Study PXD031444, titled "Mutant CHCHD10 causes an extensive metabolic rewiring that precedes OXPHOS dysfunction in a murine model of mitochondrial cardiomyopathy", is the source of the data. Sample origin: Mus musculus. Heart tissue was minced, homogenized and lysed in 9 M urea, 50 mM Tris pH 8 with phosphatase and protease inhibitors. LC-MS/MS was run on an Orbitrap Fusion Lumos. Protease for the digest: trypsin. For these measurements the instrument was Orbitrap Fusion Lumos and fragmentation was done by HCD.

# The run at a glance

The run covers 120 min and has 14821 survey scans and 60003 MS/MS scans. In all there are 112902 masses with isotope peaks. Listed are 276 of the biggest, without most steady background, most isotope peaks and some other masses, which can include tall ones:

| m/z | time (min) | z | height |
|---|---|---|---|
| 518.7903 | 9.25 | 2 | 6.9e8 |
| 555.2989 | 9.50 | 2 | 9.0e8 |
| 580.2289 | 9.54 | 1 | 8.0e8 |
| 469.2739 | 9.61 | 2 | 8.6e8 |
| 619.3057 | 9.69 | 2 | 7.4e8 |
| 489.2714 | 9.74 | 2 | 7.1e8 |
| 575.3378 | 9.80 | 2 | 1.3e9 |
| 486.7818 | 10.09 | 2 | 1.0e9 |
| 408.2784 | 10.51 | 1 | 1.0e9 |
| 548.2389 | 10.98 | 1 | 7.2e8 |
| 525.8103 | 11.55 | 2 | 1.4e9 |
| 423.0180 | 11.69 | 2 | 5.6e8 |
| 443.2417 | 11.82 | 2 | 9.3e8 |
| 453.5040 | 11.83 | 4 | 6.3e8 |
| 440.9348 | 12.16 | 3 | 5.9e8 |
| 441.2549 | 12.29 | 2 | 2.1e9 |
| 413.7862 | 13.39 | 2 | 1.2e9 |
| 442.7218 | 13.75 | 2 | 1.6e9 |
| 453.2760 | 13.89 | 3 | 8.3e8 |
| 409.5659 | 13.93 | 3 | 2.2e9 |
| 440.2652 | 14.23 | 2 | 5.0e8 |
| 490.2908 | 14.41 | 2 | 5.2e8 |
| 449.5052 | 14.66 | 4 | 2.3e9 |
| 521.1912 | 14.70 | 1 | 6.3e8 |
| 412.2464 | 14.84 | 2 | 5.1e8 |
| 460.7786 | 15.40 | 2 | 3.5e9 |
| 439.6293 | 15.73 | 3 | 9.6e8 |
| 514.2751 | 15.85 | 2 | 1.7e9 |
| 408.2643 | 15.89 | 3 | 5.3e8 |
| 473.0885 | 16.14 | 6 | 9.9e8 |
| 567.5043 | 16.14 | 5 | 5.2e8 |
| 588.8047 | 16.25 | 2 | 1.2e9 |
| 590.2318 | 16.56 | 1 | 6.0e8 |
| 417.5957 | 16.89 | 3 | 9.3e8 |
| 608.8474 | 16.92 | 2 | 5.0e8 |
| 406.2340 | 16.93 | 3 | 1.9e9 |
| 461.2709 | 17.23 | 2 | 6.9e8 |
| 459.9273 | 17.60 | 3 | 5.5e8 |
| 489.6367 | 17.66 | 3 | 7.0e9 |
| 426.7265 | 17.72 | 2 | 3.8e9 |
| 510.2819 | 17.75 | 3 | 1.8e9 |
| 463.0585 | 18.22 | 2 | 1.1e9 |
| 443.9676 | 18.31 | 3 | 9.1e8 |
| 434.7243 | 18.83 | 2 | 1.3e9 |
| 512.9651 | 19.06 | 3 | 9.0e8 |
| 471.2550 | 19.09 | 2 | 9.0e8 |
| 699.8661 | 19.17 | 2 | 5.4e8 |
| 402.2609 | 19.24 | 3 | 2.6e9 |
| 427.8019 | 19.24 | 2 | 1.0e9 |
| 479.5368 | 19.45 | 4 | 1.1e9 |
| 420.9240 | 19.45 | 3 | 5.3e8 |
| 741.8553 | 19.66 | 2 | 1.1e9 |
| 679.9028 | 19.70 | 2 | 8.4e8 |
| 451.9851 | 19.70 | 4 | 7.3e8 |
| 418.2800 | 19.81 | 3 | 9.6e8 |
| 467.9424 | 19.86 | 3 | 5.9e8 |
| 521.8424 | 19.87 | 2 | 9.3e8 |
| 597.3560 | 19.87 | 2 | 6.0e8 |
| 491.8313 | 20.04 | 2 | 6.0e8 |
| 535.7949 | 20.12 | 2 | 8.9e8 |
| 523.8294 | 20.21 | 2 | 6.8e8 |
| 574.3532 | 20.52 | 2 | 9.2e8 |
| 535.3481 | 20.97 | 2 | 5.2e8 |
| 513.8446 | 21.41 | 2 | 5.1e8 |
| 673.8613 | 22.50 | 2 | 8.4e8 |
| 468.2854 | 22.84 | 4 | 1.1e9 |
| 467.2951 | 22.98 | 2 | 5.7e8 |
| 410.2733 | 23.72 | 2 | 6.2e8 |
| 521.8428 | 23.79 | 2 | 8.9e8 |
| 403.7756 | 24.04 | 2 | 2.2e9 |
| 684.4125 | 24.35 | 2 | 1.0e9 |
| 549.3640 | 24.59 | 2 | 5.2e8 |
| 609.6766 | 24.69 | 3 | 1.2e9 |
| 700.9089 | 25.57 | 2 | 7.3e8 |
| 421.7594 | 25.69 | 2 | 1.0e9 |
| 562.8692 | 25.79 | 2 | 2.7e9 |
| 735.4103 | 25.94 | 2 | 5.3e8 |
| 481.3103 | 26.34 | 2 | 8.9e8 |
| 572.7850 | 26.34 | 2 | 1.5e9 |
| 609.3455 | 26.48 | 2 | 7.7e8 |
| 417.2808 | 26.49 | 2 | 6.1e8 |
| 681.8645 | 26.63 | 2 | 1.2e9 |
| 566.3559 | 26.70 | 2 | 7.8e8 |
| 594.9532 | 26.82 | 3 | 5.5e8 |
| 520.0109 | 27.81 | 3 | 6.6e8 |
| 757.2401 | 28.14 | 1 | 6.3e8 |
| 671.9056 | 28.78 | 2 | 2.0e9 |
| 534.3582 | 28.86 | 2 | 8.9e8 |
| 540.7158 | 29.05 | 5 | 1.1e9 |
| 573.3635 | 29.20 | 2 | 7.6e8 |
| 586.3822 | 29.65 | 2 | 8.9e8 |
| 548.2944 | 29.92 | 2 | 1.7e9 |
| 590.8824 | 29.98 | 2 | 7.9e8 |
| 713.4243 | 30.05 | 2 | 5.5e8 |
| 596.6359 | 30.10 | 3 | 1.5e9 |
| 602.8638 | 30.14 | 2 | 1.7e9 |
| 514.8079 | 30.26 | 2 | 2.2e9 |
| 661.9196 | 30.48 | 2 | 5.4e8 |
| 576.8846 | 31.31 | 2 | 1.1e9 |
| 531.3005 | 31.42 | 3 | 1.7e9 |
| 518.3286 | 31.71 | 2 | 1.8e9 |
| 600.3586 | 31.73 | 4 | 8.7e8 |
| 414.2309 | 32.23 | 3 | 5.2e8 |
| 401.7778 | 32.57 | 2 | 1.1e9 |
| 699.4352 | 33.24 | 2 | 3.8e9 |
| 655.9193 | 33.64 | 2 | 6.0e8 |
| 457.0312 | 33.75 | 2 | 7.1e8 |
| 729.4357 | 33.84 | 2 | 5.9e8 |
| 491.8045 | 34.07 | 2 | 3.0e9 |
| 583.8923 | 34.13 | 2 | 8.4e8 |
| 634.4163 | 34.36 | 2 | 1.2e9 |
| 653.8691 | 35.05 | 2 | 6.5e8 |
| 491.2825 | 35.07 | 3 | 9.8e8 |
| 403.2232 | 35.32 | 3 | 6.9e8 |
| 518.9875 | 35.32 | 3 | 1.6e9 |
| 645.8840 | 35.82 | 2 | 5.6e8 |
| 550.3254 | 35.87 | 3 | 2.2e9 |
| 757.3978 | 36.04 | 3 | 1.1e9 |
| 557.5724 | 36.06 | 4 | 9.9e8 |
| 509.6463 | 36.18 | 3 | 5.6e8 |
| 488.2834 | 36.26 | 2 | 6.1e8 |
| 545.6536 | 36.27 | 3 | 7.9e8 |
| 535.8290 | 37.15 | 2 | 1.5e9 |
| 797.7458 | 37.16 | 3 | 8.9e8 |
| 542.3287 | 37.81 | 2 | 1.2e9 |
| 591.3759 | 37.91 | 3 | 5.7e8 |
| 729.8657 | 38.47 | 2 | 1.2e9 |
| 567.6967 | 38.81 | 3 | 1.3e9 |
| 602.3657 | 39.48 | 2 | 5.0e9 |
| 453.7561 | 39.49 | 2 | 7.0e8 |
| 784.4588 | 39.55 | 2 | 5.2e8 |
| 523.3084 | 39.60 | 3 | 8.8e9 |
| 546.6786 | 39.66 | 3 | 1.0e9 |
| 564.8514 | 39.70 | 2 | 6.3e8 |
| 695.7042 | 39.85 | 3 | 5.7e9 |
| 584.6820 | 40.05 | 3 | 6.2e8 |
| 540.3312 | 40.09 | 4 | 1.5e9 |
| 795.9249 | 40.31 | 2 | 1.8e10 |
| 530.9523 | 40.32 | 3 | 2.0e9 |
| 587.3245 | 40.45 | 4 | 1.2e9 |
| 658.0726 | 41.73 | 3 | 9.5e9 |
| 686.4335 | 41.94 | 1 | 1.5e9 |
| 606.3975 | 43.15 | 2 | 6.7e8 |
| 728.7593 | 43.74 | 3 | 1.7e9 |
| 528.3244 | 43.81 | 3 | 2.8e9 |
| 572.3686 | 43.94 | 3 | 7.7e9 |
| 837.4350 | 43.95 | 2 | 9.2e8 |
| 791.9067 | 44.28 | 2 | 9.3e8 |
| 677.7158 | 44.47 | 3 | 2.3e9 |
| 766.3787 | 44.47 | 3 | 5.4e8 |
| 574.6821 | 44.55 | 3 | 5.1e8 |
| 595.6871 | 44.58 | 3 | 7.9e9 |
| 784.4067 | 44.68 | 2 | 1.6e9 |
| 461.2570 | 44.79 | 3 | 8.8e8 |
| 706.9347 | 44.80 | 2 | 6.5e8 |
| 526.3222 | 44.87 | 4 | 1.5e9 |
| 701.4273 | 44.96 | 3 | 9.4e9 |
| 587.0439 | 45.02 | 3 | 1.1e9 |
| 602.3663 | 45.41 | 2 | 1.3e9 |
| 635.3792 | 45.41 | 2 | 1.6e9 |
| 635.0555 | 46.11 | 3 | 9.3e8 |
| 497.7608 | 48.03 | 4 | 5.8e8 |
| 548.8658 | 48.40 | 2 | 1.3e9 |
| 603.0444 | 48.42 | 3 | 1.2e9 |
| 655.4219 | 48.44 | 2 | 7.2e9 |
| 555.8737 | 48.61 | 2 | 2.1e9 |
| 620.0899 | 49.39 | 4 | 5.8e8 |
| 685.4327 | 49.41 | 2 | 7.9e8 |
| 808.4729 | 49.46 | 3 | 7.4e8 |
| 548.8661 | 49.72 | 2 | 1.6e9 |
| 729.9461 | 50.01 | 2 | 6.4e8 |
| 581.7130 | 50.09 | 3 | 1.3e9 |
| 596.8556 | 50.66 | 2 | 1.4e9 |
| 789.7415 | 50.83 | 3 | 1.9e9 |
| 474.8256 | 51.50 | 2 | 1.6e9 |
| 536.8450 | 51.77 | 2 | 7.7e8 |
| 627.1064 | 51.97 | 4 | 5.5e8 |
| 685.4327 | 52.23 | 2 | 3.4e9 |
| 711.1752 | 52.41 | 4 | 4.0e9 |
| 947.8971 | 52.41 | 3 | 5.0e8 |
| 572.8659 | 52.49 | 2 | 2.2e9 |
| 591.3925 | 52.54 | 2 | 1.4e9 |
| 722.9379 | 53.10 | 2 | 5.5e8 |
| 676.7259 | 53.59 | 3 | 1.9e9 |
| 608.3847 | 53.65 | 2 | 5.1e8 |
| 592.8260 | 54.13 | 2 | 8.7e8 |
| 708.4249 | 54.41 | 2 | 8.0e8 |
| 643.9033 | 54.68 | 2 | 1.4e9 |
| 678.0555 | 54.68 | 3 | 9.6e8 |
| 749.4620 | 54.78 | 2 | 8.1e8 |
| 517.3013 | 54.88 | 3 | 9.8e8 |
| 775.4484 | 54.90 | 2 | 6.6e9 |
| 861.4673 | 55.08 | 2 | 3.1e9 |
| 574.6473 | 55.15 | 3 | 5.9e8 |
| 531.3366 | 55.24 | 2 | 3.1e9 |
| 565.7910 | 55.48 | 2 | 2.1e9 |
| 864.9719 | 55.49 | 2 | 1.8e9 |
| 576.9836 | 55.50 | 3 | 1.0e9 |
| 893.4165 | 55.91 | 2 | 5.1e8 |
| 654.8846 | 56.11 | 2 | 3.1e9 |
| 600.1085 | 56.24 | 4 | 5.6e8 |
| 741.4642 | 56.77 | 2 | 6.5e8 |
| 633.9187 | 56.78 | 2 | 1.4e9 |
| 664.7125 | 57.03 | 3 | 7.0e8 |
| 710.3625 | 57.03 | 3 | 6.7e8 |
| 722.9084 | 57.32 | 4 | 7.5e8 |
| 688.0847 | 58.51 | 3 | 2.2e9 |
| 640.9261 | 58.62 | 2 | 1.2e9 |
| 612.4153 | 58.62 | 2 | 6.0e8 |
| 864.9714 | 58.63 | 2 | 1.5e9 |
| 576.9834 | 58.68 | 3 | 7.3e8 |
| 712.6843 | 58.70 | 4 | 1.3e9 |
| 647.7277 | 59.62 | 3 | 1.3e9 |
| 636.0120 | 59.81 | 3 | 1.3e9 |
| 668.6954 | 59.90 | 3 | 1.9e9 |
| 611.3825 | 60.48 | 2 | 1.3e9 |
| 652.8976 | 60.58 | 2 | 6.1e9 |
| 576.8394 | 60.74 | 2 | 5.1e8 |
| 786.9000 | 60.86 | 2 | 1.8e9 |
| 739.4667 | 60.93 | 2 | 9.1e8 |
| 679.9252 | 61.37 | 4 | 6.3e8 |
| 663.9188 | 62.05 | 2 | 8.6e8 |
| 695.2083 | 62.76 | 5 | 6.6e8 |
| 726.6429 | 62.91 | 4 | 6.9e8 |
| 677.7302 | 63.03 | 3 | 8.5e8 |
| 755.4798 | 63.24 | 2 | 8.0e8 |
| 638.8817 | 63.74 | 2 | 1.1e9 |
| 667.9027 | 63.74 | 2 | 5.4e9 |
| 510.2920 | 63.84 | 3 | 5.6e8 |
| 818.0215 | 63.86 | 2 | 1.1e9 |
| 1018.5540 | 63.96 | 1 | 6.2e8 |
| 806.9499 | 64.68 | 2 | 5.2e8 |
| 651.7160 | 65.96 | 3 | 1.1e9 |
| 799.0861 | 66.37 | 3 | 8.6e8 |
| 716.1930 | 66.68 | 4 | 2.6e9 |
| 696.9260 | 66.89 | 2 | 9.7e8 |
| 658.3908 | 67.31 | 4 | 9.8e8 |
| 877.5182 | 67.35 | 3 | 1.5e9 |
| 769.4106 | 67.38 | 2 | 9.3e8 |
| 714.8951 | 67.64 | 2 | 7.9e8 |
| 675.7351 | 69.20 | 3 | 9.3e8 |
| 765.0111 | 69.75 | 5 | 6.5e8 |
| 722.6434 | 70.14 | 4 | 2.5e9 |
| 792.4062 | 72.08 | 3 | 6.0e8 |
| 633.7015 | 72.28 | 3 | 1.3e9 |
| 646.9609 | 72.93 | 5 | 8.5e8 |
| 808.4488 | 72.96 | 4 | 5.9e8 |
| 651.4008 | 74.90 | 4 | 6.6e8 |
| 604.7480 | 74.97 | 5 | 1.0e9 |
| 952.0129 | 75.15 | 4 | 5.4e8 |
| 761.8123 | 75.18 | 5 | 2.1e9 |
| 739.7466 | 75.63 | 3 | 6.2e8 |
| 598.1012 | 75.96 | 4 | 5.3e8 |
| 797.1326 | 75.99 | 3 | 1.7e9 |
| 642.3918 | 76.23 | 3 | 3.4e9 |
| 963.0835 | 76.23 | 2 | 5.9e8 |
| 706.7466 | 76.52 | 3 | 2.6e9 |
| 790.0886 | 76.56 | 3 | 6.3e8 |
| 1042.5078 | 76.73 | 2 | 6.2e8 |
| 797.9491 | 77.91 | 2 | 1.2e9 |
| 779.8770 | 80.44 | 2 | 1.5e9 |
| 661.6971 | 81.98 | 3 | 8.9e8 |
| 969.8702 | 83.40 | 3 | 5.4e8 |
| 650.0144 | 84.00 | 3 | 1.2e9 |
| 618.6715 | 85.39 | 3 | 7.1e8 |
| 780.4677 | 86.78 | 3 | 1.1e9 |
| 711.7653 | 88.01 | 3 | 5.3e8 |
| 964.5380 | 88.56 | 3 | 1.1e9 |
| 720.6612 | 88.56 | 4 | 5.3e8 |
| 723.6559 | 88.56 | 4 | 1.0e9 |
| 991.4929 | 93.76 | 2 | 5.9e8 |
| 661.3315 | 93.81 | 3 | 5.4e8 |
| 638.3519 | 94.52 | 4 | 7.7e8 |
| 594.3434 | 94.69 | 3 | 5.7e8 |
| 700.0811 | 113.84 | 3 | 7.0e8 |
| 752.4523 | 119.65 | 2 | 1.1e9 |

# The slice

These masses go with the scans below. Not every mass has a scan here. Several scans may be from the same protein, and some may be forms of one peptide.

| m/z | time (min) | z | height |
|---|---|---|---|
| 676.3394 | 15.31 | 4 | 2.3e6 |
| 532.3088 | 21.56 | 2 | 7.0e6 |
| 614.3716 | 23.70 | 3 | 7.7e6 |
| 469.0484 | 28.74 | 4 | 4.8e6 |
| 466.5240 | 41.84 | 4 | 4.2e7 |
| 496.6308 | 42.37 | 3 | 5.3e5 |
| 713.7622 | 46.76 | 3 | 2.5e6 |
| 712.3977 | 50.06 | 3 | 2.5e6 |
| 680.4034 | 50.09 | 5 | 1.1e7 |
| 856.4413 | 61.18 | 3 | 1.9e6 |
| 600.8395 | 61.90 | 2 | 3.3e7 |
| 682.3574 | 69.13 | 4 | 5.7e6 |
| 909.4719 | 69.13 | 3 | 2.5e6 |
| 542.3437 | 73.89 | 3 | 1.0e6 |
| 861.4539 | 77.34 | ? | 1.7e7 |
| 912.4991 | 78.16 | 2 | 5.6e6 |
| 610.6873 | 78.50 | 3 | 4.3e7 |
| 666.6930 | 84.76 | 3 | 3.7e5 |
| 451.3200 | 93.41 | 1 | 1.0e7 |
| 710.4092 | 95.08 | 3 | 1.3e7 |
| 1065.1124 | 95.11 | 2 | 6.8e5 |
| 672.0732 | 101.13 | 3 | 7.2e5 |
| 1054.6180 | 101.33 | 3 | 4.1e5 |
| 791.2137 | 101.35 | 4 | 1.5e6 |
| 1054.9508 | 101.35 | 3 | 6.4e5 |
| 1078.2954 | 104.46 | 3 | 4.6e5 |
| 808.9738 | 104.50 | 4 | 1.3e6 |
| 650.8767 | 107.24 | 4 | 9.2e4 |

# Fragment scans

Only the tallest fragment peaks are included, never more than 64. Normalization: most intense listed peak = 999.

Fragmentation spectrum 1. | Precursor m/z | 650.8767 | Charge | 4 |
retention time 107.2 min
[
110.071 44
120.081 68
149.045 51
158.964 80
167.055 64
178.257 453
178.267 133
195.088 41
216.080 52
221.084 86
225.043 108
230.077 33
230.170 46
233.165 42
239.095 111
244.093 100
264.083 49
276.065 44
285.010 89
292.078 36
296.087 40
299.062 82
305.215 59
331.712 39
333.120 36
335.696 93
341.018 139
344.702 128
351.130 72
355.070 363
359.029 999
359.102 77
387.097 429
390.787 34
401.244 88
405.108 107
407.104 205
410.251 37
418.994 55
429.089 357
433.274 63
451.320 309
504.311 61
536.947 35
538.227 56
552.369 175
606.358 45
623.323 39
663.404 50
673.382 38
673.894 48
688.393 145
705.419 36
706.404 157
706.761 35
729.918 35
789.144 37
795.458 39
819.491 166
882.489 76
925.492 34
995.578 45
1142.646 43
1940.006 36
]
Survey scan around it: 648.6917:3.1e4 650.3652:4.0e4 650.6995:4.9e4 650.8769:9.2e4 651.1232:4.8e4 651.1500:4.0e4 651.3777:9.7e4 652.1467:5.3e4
Putative peptide: (+304.21)-QATTIIADNIIFLSDQTK(+304.21) 99%
Source protein: Single-stranded DNA-binding protein (Ssbp1, Q8R2K3)
Interpreted peaks:
120.081  imm. F
305.215  cleaved tag
331.712  y3-H2O^2+
433.274  b1
451.320  y1
504.311  b2
552.369  y2
663.404  y3-NH3
688.393  b4-H2O
706.404  b4
795.458  y4
819.491  b5
882.489  y5
995.578  y6
1142.646  y7

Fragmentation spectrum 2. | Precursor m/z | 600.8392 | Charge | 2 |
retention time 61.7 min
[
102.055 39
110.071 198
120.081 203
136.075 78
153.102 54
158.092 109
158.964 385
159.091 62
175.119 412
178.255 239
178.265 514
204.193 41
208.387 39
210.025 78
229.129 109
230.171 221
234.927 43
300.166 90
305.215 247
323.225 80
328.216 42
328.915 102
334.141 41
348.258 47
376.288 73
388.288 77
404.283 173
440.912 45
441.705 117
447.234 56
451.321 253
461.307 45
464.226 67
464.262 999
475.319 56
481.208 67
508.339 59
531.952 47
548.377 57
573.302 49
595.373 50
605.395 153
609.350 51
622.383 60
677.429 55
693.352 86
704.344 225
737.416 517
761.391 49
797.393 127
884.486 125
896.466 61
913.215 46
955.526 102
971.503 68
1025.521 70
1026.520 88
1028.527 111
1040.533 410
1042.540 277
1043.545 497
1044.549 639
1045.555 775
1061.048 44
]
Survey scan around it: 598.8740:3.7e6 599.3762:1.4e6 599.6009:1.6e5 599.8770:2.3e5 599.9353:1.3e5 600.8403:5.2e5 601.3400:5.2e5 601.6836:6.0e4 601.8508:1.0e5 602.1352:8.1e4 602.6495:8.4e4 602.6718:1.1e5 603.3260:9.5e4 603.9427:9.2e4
Putative peptide: (+304.21)-VAFDFAAR 99%
Source protein: Isobutyryl-CoA dehydrogenase, mitochondrial (Acad8, Q9D7B6)
Interpreted peaks:
120.081  imm. F
158.092  y1-NH3
175.119  y1
229.129  y2-NH3
300.166  y3-NH3
305.215  cleaved tag
334.141  int AFD
376.288  a1
404.283  b1
447.234  y4-NH3
464.262  y4
475.319  b2
481.208  int AFDF
622.383  b3
737.416  b4
797.393  y7
884.486  b5
955.526  b6

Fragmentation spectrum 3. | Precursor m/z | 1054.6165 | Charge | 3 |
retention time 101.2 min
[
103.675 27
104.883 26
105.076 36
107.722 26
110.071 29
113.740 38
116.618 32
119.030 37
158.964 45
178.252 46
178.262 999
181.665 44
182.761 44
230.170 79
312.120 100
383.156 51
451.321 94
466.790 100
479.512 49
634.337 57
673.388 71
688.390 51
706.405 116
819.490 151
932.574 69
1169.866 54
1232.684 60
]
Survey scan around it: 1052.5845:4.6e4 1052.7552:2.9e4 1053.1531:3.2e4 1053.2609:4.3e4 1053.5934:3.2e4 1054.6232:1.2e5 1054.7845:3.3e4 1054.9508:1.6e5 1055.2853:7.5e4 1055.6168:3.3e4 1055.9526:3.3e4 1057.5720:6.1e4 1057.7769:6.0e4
Relative to scan 1, this peptide measures about 561.35 Da heavier. The peaks in common include scan 1's b4, b5 and y1.
Putative peptide: (+304.21)-QATTIIADNIIFLSDQTK(+304.21)EK(+304.21) 90%
Source protein: Single-stranded DNA-binding protein (Ssbp1, Q8R2K3)
Interpreted peaks:
451.321  y1
688.390  b4-H2O
706.405  b4
819.490  b5
932.574  b6
1232.684  b9

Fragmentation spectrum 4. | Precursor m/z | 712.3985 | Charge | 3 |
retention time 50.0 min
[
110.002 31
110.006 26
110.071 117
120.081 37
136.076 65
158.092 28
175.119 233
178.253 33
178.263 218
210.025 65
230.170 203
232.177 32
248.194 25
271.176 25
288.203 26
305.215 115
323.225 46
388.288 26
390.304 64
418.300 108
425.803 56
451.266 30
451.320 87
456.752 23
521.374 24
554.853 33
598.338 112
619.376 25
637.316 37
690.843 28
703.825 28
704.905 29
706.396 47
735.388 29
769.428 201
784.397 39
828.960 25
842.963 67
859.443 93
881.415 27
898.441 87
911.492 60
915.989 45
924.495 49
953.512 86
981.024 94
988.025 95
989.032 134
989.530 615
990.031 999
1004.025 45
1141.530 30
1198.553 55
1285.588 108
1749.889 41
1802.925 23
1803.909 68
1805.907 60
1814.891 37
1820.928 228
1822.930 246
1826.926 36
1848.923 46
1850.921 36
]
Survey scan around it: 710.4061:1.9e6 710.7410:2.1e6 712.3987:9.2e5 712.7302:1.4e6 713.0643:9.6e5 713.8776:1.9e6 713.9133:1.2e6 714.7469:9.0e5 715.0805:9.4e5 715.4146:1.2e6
Putative peptide: (+304.21)-IK(+304.21)SGNENGEFYLR 99%
Source protein: EGF-containing fibulin-like extracellular matrix protein 1 (Efemp1, Q8BPB5)
Interpreted peaks:
120.081  imm. F
136.076  imm. Y
158.092  y1-NH3
175.119  y1
271.176  y2-NH3
288.203  y2
305.215  cleaved tag
390.304  a1
418.300  b1
425.803  b2^2+
451.266  y3
554.853  b5^2+
598.338  y4
619.376  b6^2+
704.905  b8^2+
706.396  precursor-H2O^3+
769.428  b9^2+
784.397  y6
842.963  b10^2+
859.443  y12^2+
881.415  y7-NH3
898.441  y7
915.989  b11-NH3^2+
924.495  b11^2+
981.024  b12^2+
1141.530  y9
1198.553  y10
1285.588  y11

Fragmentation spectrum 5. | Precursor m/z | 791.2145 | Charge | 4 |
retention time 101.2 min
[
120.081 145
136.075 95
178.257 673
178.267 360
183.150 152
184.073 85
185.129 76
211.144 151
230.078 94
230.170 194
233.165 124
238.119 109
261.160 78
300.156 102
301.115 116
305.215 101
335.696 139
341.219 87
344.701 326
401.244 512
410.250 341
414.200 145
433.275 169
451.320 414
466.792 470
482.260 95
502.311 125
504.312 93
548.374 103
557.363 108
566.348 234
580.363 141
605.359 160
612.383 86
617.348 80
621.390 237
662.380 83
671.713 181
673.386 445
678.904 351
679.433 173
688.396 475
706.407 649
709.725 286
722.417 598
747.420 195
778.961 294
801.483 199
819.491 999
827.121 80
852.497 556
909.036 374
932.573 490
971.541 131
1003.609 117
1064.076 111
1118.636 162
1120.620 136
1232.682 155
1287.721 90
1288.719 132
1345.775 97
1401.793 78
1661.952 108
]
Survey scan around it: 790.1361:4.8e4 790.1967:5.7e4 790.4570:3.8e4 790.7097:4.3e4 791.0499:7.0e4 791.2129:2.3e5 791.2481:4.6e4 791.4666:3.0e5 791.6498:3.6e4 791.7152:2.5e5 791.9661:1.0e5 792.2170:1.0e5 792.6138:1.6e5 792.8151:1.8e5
Same neutral mass as scan 3, at another charge and at about the same time. The peaks in common include scan 3's b4, b5, b6, b9 and y1.
Putative peptide: (+304.21)-QATTIIADNIIFLSDQTK(+304.21)EK(+304.21) 99%
Source protein: Single-stranded DNA-binding protein (Ssbp1, Q8R2K3)
Interpreted peaks:
120.081  imm. F
185.129  int IA
230.078  int DN
233.165  int IF-CO
261.160  int IF
300.156  int IAD
301.115  int ADN
305.215  cleaved tag
341.219  int NII
414.200  int IADN
433.275  b1
451.320  y1
504.312  b2
557.363  y4^2+
580.363  y2
605.359  b3
612.383  y5-H2O^2+
621.390  y5^2+
678.904  y6^2+
688.396  b4-H2O
706.407  b4
722.417  y7^2+
778.961  y8^2+
801.483  b5-H2O
819.491  b5
852.497  y9^2+
909.036  y10^2+
932.573  b6
1003.609  b7
1118.636  b8
1232.682  b9
1345.775  b10

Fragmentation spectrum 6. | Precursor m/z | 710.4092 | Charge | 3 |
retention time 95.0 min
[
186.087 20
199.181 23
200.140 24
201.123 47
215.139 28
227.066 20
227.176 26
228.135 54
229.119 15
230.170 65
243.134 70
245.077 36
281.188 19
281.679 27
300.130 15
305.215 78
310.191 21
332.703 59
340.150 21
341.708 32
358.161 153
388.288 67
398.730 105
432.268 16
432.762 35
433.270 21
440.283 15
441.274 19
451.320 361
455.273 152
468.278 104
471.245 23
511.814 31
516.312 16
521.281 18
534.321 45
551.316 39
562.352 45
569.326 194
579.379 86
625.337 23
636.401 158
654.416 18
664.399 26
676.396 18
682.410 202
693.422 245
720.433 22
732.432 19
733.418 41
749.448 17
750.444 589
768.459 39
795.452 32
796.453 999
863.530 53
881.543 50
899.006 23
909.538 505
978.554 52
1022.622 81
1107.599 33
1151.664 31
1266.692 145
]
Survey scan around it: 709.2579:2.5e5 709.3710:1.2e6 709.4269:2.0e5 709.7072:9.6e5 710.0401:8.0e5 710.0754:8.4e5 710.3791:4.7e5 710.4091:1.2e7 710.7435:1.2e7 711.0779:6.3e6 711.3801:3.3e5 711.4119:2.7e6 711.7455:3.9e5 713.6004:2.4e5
Putative peptide: (+304.21)-YTLNILEDIGGGQK(+304.21) 99%
Source protein: Plastin-2 (Lcp1, Q61233)
Interpreted peaks:
186.087  int GQ
199.181  int IL-CO
200.140  int LN-CO
201.123  int DI-CO
215.139  int TL
227.066  int ED-H2O
227.176  int IL
228.135  int LN
229.119  int DI
243.134  int LE
245.077  int ED
281.679  y2-NH3^2+
300.130  int GGGQ
305.215  cleaved tag
310.191  y3-NH3^2+
340.150  int LED-H2O
358.161  int LED
432.268  y6^2+
440.283  a1
451.320  y1
468.278  b1
471.245  int ILED
551.316  b2-H2O
562.352  y2-NH3
569.326  b2
579.379  y2
636.401  y3
654.416  a3
664.399  b3-H2O
676.396  y4-NH3
682.410  b3
693.422  y4
733.418  y5-NH3
750.444  y5
768.459  a4
796.453  b4
863.530  y6
881.543  a5
909.538  b5
978.554  y7
1022.622  b6
1107.599  y8
1151.664  b7
1266.692  b8

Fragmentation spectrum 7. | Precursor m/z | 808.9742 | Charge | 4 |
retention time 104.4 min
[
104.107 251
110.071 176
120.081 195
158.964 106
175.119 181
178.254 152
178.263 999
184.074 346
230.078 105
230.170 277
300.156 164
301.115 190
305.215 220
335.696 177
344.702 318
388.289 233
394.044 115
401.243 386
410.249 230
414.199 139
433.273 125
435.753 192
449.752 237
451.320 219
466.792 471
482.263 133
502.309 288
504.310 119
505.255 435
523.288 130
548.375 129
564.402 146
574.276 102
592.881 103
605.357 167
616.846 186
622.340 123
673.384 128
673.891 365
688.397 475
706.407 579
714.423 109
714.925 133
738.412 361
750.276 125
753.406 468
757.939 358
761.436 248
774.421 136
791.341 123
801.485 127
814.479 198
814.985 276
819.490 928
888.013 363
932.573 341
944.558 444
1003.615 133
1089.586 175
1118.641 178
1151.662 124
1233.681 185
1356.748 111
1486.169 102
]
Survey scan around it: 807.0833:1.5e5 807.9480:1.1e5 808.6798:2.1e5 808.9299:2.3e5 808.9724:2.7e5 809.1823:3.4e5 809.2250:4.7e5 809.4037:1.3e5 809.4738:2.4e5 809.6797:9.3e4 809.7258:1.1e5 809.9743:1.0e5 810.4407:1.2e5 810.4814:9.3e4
Compared with scan 5, this peptide measures about 71.04 Da heavier. Recurring here: that scan's b1, b2, b3, b4, b5, b6, b7 and b8. Moved by the same mass, divided by the ion's charge: scan 5's y4^2+ to 592.881 (y5^2+ here), y6^2+ to 714.423 (y7^2+ here), y7^2+ to 757.939 (y8^2+ here), y8^2+ to 814.479 (y9^2+ here), y9^2+ to 888.013 (y10^2+ here).
Putative peptide: (+304.21)-QATTIIADNIIFLSDQTK(+304.21)EK(+304.21)A 99%
Source protein: Single-stranded DNA-binding protein (Ssbp1, Q8R2K3)
Interpreted peaks:
120.081  imm. F
300.156  int IAD
301.115  int ADN
305.215  cleaved tag
414.199  int IADN
433.273  b1
504.310  b2
592.881  y5^2+
605.357  b3
688.397  b4-H2O
706.407  b4
714.423  y7^2+
714.925  y7^2+ iso1
757.939  y8^2+
801.485  b5-H2O
814.479  y9^2+
814.985  y9^2+ iso1
819.490  b5
888.013  y10^2+
932.573  b6
944.558  y11^2+
1003.615  b7
1118.641  b8

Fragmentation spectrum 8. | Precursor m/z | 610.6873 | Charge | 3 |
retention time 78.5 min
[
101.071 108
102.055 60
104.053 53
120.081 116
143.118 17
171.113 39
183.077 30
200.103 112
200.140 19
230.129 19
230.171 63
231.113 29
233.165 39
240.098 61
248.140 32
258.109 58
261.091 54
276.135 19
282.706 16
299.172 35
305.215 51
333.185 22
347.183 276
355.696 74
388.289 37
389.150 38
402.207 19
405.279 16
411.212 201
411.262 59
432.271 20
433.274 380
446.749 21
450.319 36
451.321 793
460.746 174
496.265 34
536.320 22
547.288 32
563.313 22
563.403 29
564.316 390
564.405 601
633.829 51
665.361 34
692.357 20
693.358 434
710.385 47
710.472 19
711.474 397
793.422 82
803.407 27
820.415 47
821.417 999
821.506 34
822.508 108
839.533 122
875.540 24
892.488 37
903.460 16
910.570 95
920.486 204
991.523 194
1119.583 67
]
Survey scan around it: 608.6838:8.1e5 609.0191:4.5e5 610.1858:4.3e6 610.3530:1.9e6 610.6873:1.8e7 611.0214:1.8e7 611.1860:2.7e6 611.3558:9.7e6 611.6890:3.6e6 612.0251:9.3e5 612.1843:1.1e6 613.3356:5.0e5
Putative peptide: (+304.21)-QMEQVAQFLK(+304.21) 99%
Source protein: Transgelin (Tagln, P37804)
Interpreted peaks:
101.071  imm. Q
102.055  imm. E
104.053  imm. M
120.081  imm. F
143.118  int VA-CO
171.113  int VA
200.103  int AQ
240.098  int EQ-H2O
248.140  int QF-CO
258.109  int EQ
261.091  int ME
276.135  int QF
282.706  y2^2+
299.172  int QVA
305.215  cleaved tag
389.150  int MEQ
405.279  a1
433.274  b1
451.321  y1
536.320  a2
547.288  b2-NH3
564.316  b2
564.405  y2
665.361  a3
693.358  b3
711.474  y3
793.422  a4
803.407  b4-H2O
821.417  b4
822.508  y4-NH3
839.533  y4
892.488  a5
903.460  b5-NH3
910.570  y5
920.486  b5
991.523  b6
1119.583  b7

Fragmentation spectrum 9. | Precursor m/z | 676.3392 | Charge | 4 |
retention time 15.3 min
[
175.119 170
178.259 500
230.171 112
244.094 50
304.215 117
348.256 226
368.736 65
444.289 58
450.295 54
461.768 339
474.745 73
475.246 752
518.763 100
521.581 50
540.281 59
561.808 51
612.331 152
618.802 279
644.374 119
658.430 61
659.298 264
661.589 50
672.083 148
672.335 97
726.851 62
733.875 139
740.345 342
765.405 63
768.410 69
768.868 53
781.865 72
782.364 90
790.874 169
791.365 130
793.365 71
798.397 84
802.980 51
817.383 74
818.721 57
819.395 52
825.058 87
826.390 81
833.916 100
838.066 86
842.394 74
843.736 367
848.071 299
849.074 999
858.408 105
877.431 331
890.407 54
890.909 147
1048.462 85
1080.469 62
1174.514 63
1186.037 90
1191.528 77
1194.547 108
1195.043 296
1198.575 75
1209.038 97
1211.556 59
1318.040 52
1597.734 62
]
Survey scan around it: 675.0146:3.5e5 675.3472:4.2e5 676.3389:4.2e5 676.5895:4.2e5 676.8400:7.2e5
Putative peptide: (+304.21)-RMQNDSAENETAEGEEK(+304.21)R 99%
Source protein: Caldesmon 1 (Cald1, E9QA15)
Interpreted peaks:
175.119  y1
244.094  int EN
304.215  y2^2+
368.736  y3^2+
461.768  y5^2+
475.246  b5^2+
518.763  b6^2+
561.808  y7^2+
612.331  y8^2+
618.802  b8^2+
672.083  precursor-NH3^4+
672.335  precursor-NH3^4+ iso1
733.875  y10^2+
740.345  b10^2+
781.865  b11-H2O^2+
782.364  b11-H2O^2+ iso1
790.874  b11^2+
798.397  y11^2+
817.383  b12-H2O^2+
826.390  b12^2+
833.916  y12^2+
877.431  y13^2+
890.909  b13^2+
1048.462  b16^2+

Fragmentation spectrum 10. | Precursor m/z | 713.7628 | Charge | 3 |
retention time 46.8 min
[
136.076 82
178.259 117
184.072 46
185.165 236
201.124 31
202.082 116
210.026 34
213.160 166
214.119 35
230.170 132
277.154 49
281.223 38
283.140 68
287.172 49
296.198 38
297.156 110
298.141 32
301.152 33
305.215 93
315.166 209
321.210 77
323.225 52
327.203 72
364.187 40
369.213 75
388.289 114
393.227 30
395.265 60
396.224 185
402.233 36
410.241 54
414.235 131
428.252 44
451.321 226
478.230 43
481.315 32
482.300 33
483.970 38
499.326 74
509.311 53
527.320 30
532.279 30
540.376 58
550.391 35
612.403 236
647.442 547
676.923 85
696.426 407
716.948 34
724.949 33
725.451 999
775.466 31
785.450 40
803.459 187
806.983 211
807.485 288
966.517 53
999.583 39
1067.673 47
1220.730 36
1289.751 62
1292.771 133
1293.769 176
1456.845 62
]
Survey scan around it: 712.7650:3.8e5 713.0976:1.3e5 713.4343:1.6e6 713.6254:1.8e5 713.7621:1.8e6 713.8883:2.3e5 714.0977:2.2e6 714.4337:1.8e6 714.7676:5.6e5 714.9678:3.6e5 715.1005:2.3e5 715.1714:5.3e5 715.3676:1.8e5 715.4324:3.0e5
Putative peptide: LVNSLYPEGSK(+304.21)PVK(+304.21) 99%
Source protein: Transgelin (Tagln, P37804)
Interpreted peaks:
136.076  imm. Y
184.072  int NS-H2O
185.165  a2
201.124  int SL
202.082  int NS
213.160  b2
214.119  int VN
277.154  int LY
283.140  int VNS-H2O
297.156  int NSL-H2O
301.152  int VNS
305.215  cleaved tag
315.166  int NSL
327.203  b3
364.187  int SLY
396.224  b4-H2O
414.235  b4
451.321  y1
478.230  int NSLY
499.326  a5
509.311  b5-H2O
527.320  b5
540.376  y4^2+
550.391  y2
612.403  y6^2+
647.442  y3
676.923  y7^2+
725.451  y8^2+
803.459  int PEGSK(+304.21)
806.983  y9^2+
807.485  y9^2+ iso1

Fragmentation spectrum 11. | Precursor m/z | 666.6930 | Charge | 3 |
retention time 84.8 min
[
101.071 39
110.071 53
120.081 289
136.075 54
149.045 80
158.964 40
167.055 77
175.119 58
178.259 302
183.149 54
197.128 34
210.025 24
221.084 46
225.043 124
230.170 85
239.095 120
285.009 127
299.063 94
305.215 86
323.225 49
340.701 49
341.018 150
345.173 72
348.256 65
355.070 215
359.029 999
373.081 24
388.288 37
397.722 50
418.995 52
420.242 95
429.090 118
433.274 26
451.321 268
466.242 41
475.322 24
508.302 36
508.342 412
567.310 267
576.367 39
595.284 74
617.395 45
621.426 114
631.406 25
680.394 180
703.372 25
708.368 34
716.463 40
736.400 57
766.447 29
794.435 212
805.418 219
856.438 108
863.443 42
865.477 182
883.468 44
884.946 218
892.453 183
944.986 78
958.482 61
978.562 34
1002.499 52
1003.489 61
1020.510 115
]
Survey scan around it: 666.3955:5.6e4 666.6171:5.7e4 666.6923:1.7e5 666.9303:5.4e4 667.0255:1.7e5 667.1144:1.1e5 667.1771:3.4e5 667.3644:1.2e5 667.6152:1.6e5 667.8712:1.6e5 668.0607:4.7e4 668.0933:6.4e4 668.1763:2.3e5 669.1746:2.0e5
Putative peptide: (+304.21)-DFLNALQSPIEYQR 99%
Source protein: Rho guanine nucleotide exchange factor 25 (Arhgef25, Q9CWR0) (or a close relative)
Interpreted peaks:
101.071  imm. Q
120.081  imm. F
136.075  imm. Y
175.119  y1
305.215  cleaved tag
420.242  b1
466.242  y3
567.310  b2
595.284  y4
680.394  b3
708.368  y5
766.447  a4
794.435  b4
805.418  y6
865.477  b5
892.453  y7
978.562  b6
1002.499  y8-H2O
1003.489  y8-NH3
1020.510  y8
Probably co-isolated: (+304.21)-GITC(+57.02)FLVDRDTEGFQIGK(+304.21) (4+), giving y1 451.321, b2 475.322, y2 508.342, b3 576.367, y3 621.426, b4 736.400, b5 883.468

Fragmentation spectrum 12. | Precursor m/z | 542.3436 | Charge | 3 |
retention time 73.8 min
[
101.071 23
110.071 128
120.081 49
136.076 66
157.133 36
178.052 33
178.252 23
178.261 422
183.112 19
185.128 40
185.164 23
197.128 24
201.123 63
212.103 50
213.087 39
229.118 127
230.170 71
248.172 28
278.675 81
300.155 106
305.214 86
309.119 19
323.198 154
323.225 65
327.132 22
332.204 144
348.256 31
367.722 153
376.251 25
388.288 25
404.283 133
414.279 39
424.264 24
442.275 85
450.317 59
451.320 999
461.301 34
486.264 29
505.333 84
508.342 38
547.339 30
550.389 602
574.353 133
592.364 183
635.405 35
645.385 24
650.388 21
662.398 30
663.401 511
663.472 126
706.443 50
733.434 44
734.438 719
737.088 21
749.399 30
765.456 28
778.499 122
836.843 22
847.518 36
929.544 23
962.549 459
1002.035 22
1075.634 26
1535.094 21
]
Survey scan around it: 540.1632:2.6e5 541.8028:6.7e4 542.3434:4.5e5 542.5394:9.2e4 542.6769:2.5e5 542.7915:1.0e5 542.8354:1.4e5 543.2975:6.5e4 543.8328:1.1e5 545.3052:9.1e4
Putative peptide: (+304.21)-VTSAALDLVK(+304.21) 99%
Source protein: Phospholipid transfer protein (Pltp, P55065)
Interpreted peaks:
157.133  int AL-CO
185.128  int AL
201.123  int LD-CO
229.118  int LD
300.155  int ALD
305.214  cleaved tag
404.283  b1
451.320  y1
505.333  b2
550.389  y2
574.353  b3-H2O
592.364  b3
635.405  a4
645.385  b4-H2O
663.401  b4
663.472  y3
706.443  a5
734.438  b5
778.499  y4
847.518  b6
962.549  b7
1075.634  b8

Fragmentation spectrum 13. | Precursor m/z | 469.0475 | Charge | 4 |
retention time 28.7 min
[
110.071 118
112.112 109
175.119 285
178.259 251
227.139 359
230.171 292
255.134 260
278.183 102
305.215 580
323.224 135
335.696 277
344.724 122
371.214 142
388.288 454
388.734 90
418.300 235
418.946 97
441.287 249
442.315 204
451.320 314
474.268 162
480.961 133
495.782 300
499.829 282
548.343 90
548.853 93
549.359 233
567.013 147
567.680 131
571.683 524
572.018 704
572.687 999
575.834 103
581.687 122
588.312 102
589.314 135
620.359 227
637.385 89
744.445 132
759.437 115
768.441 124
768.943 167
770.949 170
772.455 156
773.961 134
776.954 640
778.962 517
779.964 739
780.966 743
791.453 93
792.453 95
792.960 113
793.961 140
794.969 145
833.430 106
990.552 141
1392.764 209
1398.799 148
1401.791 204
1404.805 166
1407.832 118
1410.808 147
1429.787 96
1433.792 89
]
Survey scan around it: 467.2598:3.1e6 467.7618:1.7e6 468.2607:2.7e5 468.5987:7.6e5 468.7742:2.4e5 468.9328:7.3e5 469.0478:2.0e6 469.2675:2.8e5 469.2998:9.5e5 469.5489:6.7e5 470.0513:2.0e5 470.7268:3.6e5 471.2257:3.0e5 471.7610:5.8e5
Putative peptide: (+304.21)-LSDRVDK(+304.21)K(+304.21) 90%
Source protein: Glyoxylate reductase/hydroxypyruvate reductase (Grhpr, Q91Z53)
Interpreted peaks:
305.215  cleaved tag
388.734  b4^2+
418.300  b1
442.315  y2^2+
451.320  y1
495.782  b6^2+
499.829  y3^2+
549.359  y4^2+
620.359  b3
759.437  b4-NH3
990.552  b6

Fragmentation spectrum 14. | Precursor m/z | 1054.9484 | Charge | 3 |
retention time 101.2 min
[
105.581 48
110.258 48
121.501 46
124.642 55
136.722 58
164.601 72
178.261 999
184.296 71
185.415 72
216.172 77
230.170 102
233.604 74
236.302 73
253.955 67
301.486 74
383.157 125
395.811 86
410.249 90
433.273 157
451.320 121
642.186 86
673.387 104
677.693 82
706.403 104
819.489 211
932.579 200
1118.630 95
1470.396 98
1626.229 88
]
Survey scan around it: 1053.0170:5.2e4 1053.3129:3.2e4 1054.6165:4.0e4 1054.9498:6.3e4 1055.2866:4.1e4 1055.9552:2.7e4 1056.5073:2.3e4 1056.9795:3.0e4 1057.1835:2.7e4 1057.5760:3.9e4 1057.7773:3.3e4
Putative peptide: (+304.21)-QATTIIADNIIFLSDQTK(+304.21)EK(+304.21) at M+1 90%
Source protein: Single-stranded DNA-binding protein (Ssbp1, Q8R2K3)
Interpreted peaks:
433.273  b1
451.320  y1
706.403  b4
819.489  b5
932.579  b6
1118.630  b8

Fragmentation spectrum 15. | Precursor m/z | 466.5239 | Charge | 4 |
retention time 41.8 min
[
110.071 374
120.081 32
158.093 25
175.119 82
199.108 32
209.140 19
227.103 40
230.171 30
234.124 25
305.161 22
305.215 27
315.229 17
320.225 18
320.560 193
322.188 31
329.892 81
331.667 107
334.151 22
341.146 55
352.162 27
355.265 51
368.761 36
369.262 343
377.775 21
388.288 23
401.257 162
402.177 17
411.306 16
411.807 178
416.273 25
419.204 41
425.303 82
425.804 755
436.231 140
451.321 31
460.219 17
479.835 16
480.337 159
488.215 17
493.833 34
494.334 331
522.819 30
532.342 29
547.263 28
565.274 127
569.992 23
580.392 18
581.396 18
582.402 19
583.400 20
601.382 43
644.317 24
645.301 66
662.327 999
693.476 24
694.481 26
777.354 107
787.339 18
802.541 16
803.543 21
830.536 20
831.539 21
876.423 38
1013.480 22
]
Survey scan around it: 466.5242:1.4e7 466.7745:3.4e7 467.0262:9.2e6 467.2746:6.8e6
Putative peptide: (+304.21)-K(+304.21)LQERDYFR 40%
Source protein: ERO1-like protein beta (Ero1b, Q8R2E9), if the peptide is right
Interpreted peaks:
120.081  imm. F
158.093  y1-NH3
175.119  y1
305.161  y2-NH3
305.215  cleaved tag
322.188  y2
369.262  b1^2+
425.804  b2^2+
1013.480  y7

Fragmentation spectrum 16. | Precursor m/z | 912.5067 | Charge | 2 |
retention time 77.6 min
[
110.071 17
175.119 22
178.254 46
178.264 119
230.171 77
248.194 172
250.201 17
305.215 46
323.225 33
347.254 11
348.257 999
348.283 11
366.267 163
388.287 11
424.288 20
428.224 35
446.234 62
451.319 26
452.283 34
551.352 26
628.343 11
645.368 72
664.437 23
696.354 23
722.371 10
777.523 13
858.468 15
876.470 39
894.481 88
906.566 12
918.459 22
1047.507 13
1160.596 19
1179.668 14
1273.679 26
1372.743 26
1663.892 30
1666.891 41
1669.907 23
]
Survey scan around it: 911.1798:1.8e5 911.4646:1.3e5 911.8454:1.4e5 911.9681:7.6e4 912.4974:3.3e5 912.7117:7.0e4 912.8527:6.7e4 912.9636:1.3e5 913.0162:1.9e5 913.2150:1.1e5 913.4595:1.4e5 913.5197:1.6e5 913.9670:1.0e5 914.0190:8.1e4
Putative peptide: (+304.21)-FVLLETGDQAGITR 90%
Source protein: Zinc finger CCCH-type antiviral protein 1 (Zc3hav1, Q3UPF5)
Interpreted peaks:
175.119  y1
305.215  cleaved tag
424.288  a1
452.283  b1
551.352  b2
628.343  y6-NH3
645.368  y6
664.437  b3
777.523  b4
906.566  b5
918.459  y9
1047.507  y10
1160.596  y11
1179.668  b8
1273.679  y12
1372.743  y13

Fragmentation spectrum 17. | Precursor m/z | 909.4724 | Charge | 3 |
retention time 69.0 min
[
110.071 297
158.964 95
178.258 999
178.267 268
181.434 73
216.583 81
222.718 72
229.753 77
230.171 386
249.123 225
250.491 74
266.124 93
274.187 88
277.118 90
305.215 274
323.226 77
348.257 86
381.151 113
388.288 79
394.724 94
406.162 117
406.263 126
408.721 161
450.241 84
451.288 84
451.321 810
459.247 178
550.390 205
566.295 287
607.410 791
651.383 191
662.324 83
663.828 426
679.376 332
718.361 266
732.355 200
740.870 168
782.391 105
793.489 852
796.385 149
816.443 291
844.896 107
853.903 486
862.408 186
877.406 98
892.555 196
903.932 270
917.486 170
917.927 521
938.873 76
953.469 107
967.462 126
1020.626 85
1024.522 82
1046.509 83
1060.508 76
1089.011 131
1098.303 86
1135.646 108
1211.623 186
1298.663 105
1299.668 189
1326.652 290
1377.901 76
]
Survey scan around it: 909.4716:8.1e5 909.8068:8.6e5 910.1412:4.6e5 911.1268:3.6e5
Putative peptide: (+304.21)-TC(+57.02)IHTFFDHQDQVWGVK(+304.21) 99%
Source protein: Superkiller complex protein 8 (Skic8, Q9ERF3)
Interpreted peaks:
110.071  imm. H
249.123  int TF
266.124  int HQ
305.215  cleaved tag
381.151  int DHQ
406.263  b1
408.721  b4^2+
450.241  b5-H2O^2+
451.321  y1
459.247  b5^2+
550.390  y2
566.295  b2
607.410  y3
651.383  a3
663.828  b8^2+
679.376  b3
732.355  b9^2+
793.489  y4
796.385  b10^2+
816.443  b4
844.896  b11-H2O^2+
853.903  b11^2+
892.555  y5
917.486  b5
917.927  b12^2+
967.462  b13^2+
1020.626  y6
1024.522  y14^2+
1060.508  b14^2+
1089.011  b15^2+
1135.646  y7
1211.623  b7
1298.663  a8
1326.652  b8

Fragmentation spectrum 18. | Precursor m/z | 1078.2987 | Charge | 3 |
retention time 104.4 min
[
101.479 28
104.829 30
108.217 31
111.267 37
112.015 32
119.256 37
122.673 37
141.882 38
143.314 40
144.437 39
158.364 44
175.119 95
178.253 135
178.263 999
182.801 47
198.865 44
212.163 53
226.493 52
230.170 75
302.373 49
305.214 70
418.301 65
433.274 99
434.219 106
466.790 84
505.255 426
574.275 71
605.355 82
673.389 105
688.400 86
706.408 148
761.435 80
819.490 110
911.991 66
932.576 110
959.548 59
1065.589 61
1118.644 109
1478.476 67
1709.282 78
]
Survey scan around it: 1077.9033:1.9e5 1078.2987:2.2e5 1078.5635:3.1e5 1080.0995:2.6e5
Same neutral mass as scan 7, in a different charge state and at about the same time. Recurring here: that scan's b1, b3, b4, b5, b6 and b8.
Putative peptide: (+304.21)-QATTIIADNIIFLSDQTK(+304.21)EK(+304.21)A 90%
Source protein: Single-stranded DNA-binding protein (Ssbp1, Q8R2K3)
Interpreted peaks:
305.214  cleaved tag
433.274  b1
605.355  b3
688.400  b4-H2O
706.408  b4
819.490  b5
932.576  b6
1118.644  b8

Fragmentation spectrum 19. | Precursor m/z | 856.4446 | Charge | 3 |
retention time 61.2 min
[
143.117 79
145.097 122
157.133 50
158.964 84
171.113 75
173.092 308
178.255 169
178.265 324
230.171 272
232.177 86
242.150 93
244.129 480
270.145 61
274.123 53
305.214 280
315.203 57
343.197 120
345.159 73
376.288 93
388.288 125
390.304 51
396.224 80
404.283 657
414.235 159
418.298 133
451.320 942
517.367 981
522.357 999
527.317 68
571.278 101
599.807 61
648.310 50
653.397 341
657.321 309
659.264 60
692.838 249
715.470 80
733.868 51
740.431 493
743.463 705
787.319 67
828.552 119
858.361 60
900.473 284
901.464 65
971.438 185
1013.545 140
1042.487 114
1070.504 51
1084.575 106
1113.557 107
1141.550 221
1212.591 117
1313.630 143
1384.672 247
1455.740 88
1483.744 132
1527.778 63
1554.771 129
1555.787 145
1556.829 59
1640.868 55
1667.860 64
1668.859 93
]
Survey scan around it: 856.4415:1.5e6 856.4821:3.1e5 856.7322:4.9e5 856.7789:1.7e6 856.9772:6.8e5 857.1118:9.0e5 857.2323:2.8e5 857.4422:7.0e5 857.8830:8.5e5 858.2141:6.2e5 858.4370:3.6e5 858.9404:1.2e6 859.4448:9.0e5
Putative peptide: TAAVALQEEREDAVALC(+57.02)SMAK(+304.21) 99%
Source protein: Isobutyryl-CoA dehydrogenase, mitochondrial (Acad8, Q9D7B6)
Interpreted peaks:
143.117  int AV-CO
145.097  a2
171.113  int AV
173.092  b2
242.150  int LQ
244.129  b3
274.123  int LC(+57.02)
305.214  cleaved tag
315.203  a4
343.197  b4
345.159  int ALC(+57.02)
396.224  b5-H2O
414.235  b5
451.320  y1
522.357  y2
527.317  b6
599.807  b11^2+
648.310  b12-H2O^2+
653.397  y3
657.321  b12^2+
692.838  b13^2+
740.431  y4
1013.545  y6
1084.575  y7
1313.630  b12
1384.672  b13
1455.740  a14
1483.744  b14
1554.771  b15
1555.787  b15 iso1
1667.860  b16
1668.859  b16 iso1

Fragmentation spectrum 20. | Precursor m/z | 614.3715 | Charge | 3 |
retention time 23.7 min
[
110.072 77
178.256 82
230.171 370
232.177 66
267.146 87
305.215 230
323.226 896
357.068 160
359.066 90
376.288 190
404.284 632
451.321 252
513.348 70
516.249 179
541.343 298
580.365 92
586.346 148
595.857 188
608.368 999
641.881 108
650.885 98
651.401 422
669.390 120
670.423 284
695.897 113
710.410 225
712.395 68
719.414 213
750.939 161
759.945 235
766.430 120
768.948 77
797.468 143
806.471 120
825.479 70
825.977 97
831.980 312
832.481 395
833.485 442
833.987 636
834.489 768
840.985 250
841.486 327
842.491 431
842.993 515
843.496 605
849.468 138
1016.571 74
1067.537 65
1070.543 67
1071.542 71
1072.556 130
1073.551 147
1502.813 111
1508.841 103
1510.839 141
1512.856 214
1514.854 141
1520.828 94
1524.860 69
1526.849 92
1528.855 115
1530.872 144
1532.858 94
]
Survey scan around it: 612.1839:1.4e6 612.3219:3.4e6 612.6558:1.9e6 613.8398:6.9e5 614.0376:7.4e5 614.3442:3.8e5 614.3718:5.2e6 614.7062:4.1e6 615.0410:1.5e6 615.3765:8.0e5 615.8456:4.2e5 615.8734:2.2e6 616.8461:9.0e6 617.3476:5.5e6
Putative peptide: no confident match

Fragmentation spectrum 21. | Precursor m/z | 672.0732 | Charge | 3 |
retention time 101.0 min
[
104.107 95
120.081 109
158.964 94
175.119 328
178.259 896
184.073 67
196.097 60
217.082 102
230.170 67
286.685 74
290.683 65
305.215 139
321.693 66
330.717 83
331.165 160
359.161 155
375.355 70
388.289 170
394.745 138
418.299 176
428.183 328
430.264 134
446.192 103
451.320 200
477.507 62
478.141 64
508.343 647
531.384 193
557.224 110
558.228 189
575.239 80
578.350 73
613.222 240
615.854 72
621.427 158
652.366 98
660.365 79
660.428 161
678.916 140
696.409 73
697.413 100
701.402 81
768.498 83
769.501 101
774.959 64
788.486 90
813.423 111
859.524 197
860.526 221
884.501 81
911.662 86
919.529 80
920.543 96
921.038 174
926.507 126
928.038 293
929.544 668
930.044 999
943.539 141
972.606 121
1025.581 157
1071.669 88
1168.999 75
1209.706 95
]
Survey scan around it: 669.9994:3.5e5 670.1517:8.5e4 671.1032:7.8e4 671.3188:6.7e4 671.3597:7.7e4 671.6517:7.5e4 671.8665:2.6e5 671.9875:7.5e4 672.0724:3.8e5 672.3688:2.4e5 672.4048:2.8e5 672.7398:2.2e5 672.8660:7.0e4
Putative peptide: (+304.21)-LLEQALVIEEQLRR 99%
Source protein: Chromodomain-helicase-DNA-binding protein 5 (Chd5, A2A8L1) (or a close relative)
Interpreted peaks:
175.119  y1
286.685  y4^2+
305.215  cleaved tag
418.299  b1
531.384  b2
578.350  y9^2+
660.428  b3
701.402  y5
788.486  b4
813.423  y6-NH3
859.524  b5
920.543  b13^2+
921.038  b13^2+ iso1
926.507  y7-NH3
943.539  y7
972.606  b6
1025.581  y8-NH3
1071.669  b7
1209.706  y10-NH3

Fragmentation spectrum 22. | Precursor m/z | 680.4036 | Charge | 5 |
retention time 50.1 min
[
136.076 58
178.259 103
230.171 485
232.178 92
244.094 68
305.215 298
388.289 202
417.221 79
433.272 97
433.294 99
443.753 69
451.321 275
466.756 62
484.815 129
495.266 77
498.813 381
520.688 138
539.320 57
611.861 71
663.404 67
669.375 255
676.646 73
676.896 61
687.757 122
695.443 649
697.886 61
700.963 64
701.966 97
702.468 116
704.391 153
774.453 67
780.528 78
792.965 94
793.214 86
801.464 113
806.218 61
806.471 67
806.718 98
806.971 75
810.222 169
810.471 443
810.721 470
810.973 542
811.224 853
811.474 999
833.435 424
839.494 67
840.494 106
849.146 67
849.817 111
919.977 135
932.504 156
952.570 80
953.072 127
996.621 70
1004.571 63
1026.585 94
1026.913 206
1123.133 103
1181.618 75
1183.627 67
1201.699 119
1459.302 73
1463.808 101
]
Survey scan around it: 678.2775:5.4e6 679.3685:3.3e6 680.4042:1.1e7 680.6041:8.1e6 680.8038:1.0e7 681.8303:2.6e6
Putative peptide: (+304.21)-QK(+304.21)MPEDGLSEDK(+304.21)K(+304.21)PFK(+304.21) 99%
Source protein: Caldesmon 1 (Cald1, E9QA15)
Interpreted peaks:
305.215  cleaved tag
433.272  b1
433.294  b2^2+
451.321  y1
498.813  b3^2+
520.688  y5^3+
611.861  b5^2+
669.375  b6^2+
687.757  y10^3+
695.443  y3
697.886  b7^2+
780.528  y5^2+
801.464  y13^3+
919.977  b11^2+
996.621  b3
1201.699  y13^2+

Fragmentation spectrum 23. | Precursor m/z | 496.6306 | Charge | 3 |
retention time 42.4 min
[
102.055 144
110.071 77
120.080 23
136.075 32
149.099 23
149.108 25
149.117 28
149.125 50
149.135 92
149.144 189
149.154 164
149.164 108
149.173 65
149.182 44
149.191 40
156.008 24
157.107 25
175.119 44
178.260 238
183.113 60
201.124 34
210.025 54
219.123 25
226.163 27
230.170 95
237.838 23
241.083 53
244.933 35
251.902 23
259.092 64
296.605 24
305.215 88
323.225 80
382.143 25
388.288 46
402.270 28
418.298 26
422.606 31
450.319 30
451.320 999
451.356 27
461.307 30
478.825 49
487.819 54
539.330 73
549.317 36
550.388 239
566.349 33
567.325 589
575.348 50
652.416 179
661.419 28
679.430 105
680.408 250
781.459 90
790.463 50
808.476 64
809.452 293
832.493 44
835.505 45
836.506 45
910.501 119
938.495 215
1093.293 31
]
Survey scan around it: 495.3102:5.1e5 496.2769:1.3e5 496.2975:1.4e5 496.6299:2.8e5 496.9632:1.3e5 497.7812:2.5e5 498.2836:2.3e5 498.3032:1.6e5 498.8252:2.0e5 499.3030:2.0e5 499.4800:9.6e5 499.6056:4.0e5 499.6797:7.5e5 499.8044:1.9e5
Putative peptide: RLPEAIEEVK(+304.21) 99%
Source protein: Glyoxylate reductase/hydroxypyruvate reductase (Grhpr, Q91Z53)
Interpreted peaks:
102.055  imm. E
175.119  b3-H2O^2+
226.163  y1^2+
241.083  int EE-H2O
259.092  int EE
305.215  cleaved tag
451.320  y1
539.330  a5
549.317  b5-H2O
550.388  y2
567.325  b5
652.416  a6
661.419  y3-H2O
679.430  y3
680.408  b6
781.459  a7
790.463  y4-H2O
808.476  y4
809.452  b7
910.501  a8
938.495  b8

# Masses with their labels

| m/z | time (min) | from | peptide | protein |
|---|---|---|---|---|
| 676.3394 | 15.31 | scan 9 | (+304.21)-RMQNDSAENETAEGEEK(+304.21)R | Cald1 |
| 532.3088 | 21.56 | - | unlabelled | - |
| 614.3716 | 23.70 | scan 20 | unlabelled | - |
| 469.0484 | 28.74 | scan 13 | (+304.21)-LSDRVDK(+304.21)K(+304.21) | Grhpr |
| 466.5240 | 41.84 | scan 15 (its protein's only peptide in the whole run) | (+304.21)-K(+304.21)LQERDYFR (only a guess) | Ero1b, if the peptide is right (rests on one peptide) |
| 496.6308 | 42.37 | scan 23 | RLPEAIEEVK(+304.21) | Grhpr |
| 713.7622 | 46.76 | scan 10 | LVNSLYPEGSK(+304.21)PVK(+304.21) | Tagln |
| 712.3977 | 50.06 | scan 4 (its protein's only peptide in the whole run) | (+304.21)-IK(+304.21)SGNENGEFYLR | Efemp1 (rests on one peptide) |
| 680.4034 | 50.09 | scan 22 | (+304.21)-QK(+304.21)MPEDGLSEDK(+304.21)K(+304.21)PFK(+304.21) | Cald1 |
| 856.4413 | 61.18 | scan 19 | TAAVALQEEREDAVALC(+57.02)SMAK(+304.21) | Acad8 |
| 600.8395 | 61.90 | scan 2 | (+304.21)-VAFDFAAR | Acad8 |
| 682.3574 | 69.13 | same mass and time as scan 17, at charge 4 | (+304.21)-TC(+57.02)IHTFFDHQDQVWGVK(+304.21) | Skic8 |
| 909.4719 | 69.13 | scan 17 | (+304.21)-TC(+57.02)IHTFFDHQDQVWGVK(+304.21) | Skic8 |
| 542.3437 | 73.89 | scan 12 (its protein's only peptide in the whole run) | (+304.21)-VTSAALDLVK(+304.21) | Pltp (rests on one peptide) |
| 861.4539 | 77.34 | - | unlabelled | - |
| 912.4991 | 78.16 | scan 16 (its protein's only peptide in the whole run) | (+304.21)-FVLLETGDQAGITR | Zc3hav1 (rests on one peptide) |
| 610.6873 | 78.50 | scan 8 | (+304.21)-QMEQVAQFLK(+304.21) | Tagln |
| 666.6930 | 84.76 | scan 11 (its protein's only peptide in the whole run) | (+304.21)-DFLNALQSPIEYQR | Arhgef25 (or a close relative) (rests on one peptide) |
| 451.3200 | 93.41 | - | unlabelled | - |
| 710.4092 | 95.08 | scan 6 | (+304.21)-YTLNILEDIGGGQK(+304.21) | Lcp1 |
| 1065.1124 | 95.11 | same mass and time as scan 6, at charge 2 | (+304.21)-YTLNILEDIGGGQK(+304.21) | Lcp1 |
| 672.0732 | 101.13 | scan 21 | (+304.21)-LLEQALVIEEQLRR | Chd5 (or a close relative) |
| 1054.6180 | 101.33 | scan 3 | (+304.21)-QATTIIADNIIFLSDQTK(+304.21)EK(+304.21) | Ssbp1 |
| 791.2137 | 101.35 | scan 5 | (+304.21)-QATTIIADNIIFLSDQTK(+304.21)EK(+304.21) | Ssbp1 |
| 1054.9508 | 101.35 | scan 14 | (+304.21)-QATTIIADNIIFLSDQTK(+304.21)EK(+304.21) at M+1 | Ssbp1 |
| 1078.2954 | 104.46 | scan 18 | (+304.21)-QATTIIADNIIFLSDQTK(+304.21)EK(+304.21)A | Ssbp1 |
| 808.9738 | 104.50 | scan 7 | (+304.21)-QATTIIADNIIFLSDQTK(+304.21)EK(+304.21)A | Ssbp1 |
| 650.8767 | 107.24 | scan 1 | (+304.21)-QATTIIADNIIFLSDQTK(+304.21) | Ssbp1 |

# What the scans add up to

- Scans 1, 3, 5, 7, 14 and 18: 3 peptides of Single-stranded DNA-binding protein (Ssbp1, Q8R2K3). These scans cover residues 128-148 of its 148 residues.
- Scans 2 and 19: 2 peptides of Isobutyryl-CoA dehydrogenase, mitochondrial (Acad8, Q9D7B6). These scans cover residues 49-56 and 333-353 of its 413 residues.
- Scans 8 and 10: 2 peptides of Transgelin (Tagln, P37804). These scans cover residues 65-78 and 90-99 of its 201 residues.
- Scans 9 and 22: 2 peptides of Caldesmon 1 (Cald1, E9QA15). These scans cover residues 136-153 and 596-611 of its 768 residues.
- Scans 13 and 23: 2 peptides of Glyoxylate reductase/hydroxypyruvate reductase (Grhpr, Q91Z53). These scans cover residues 59-66 and 125-134 of its 328 residues.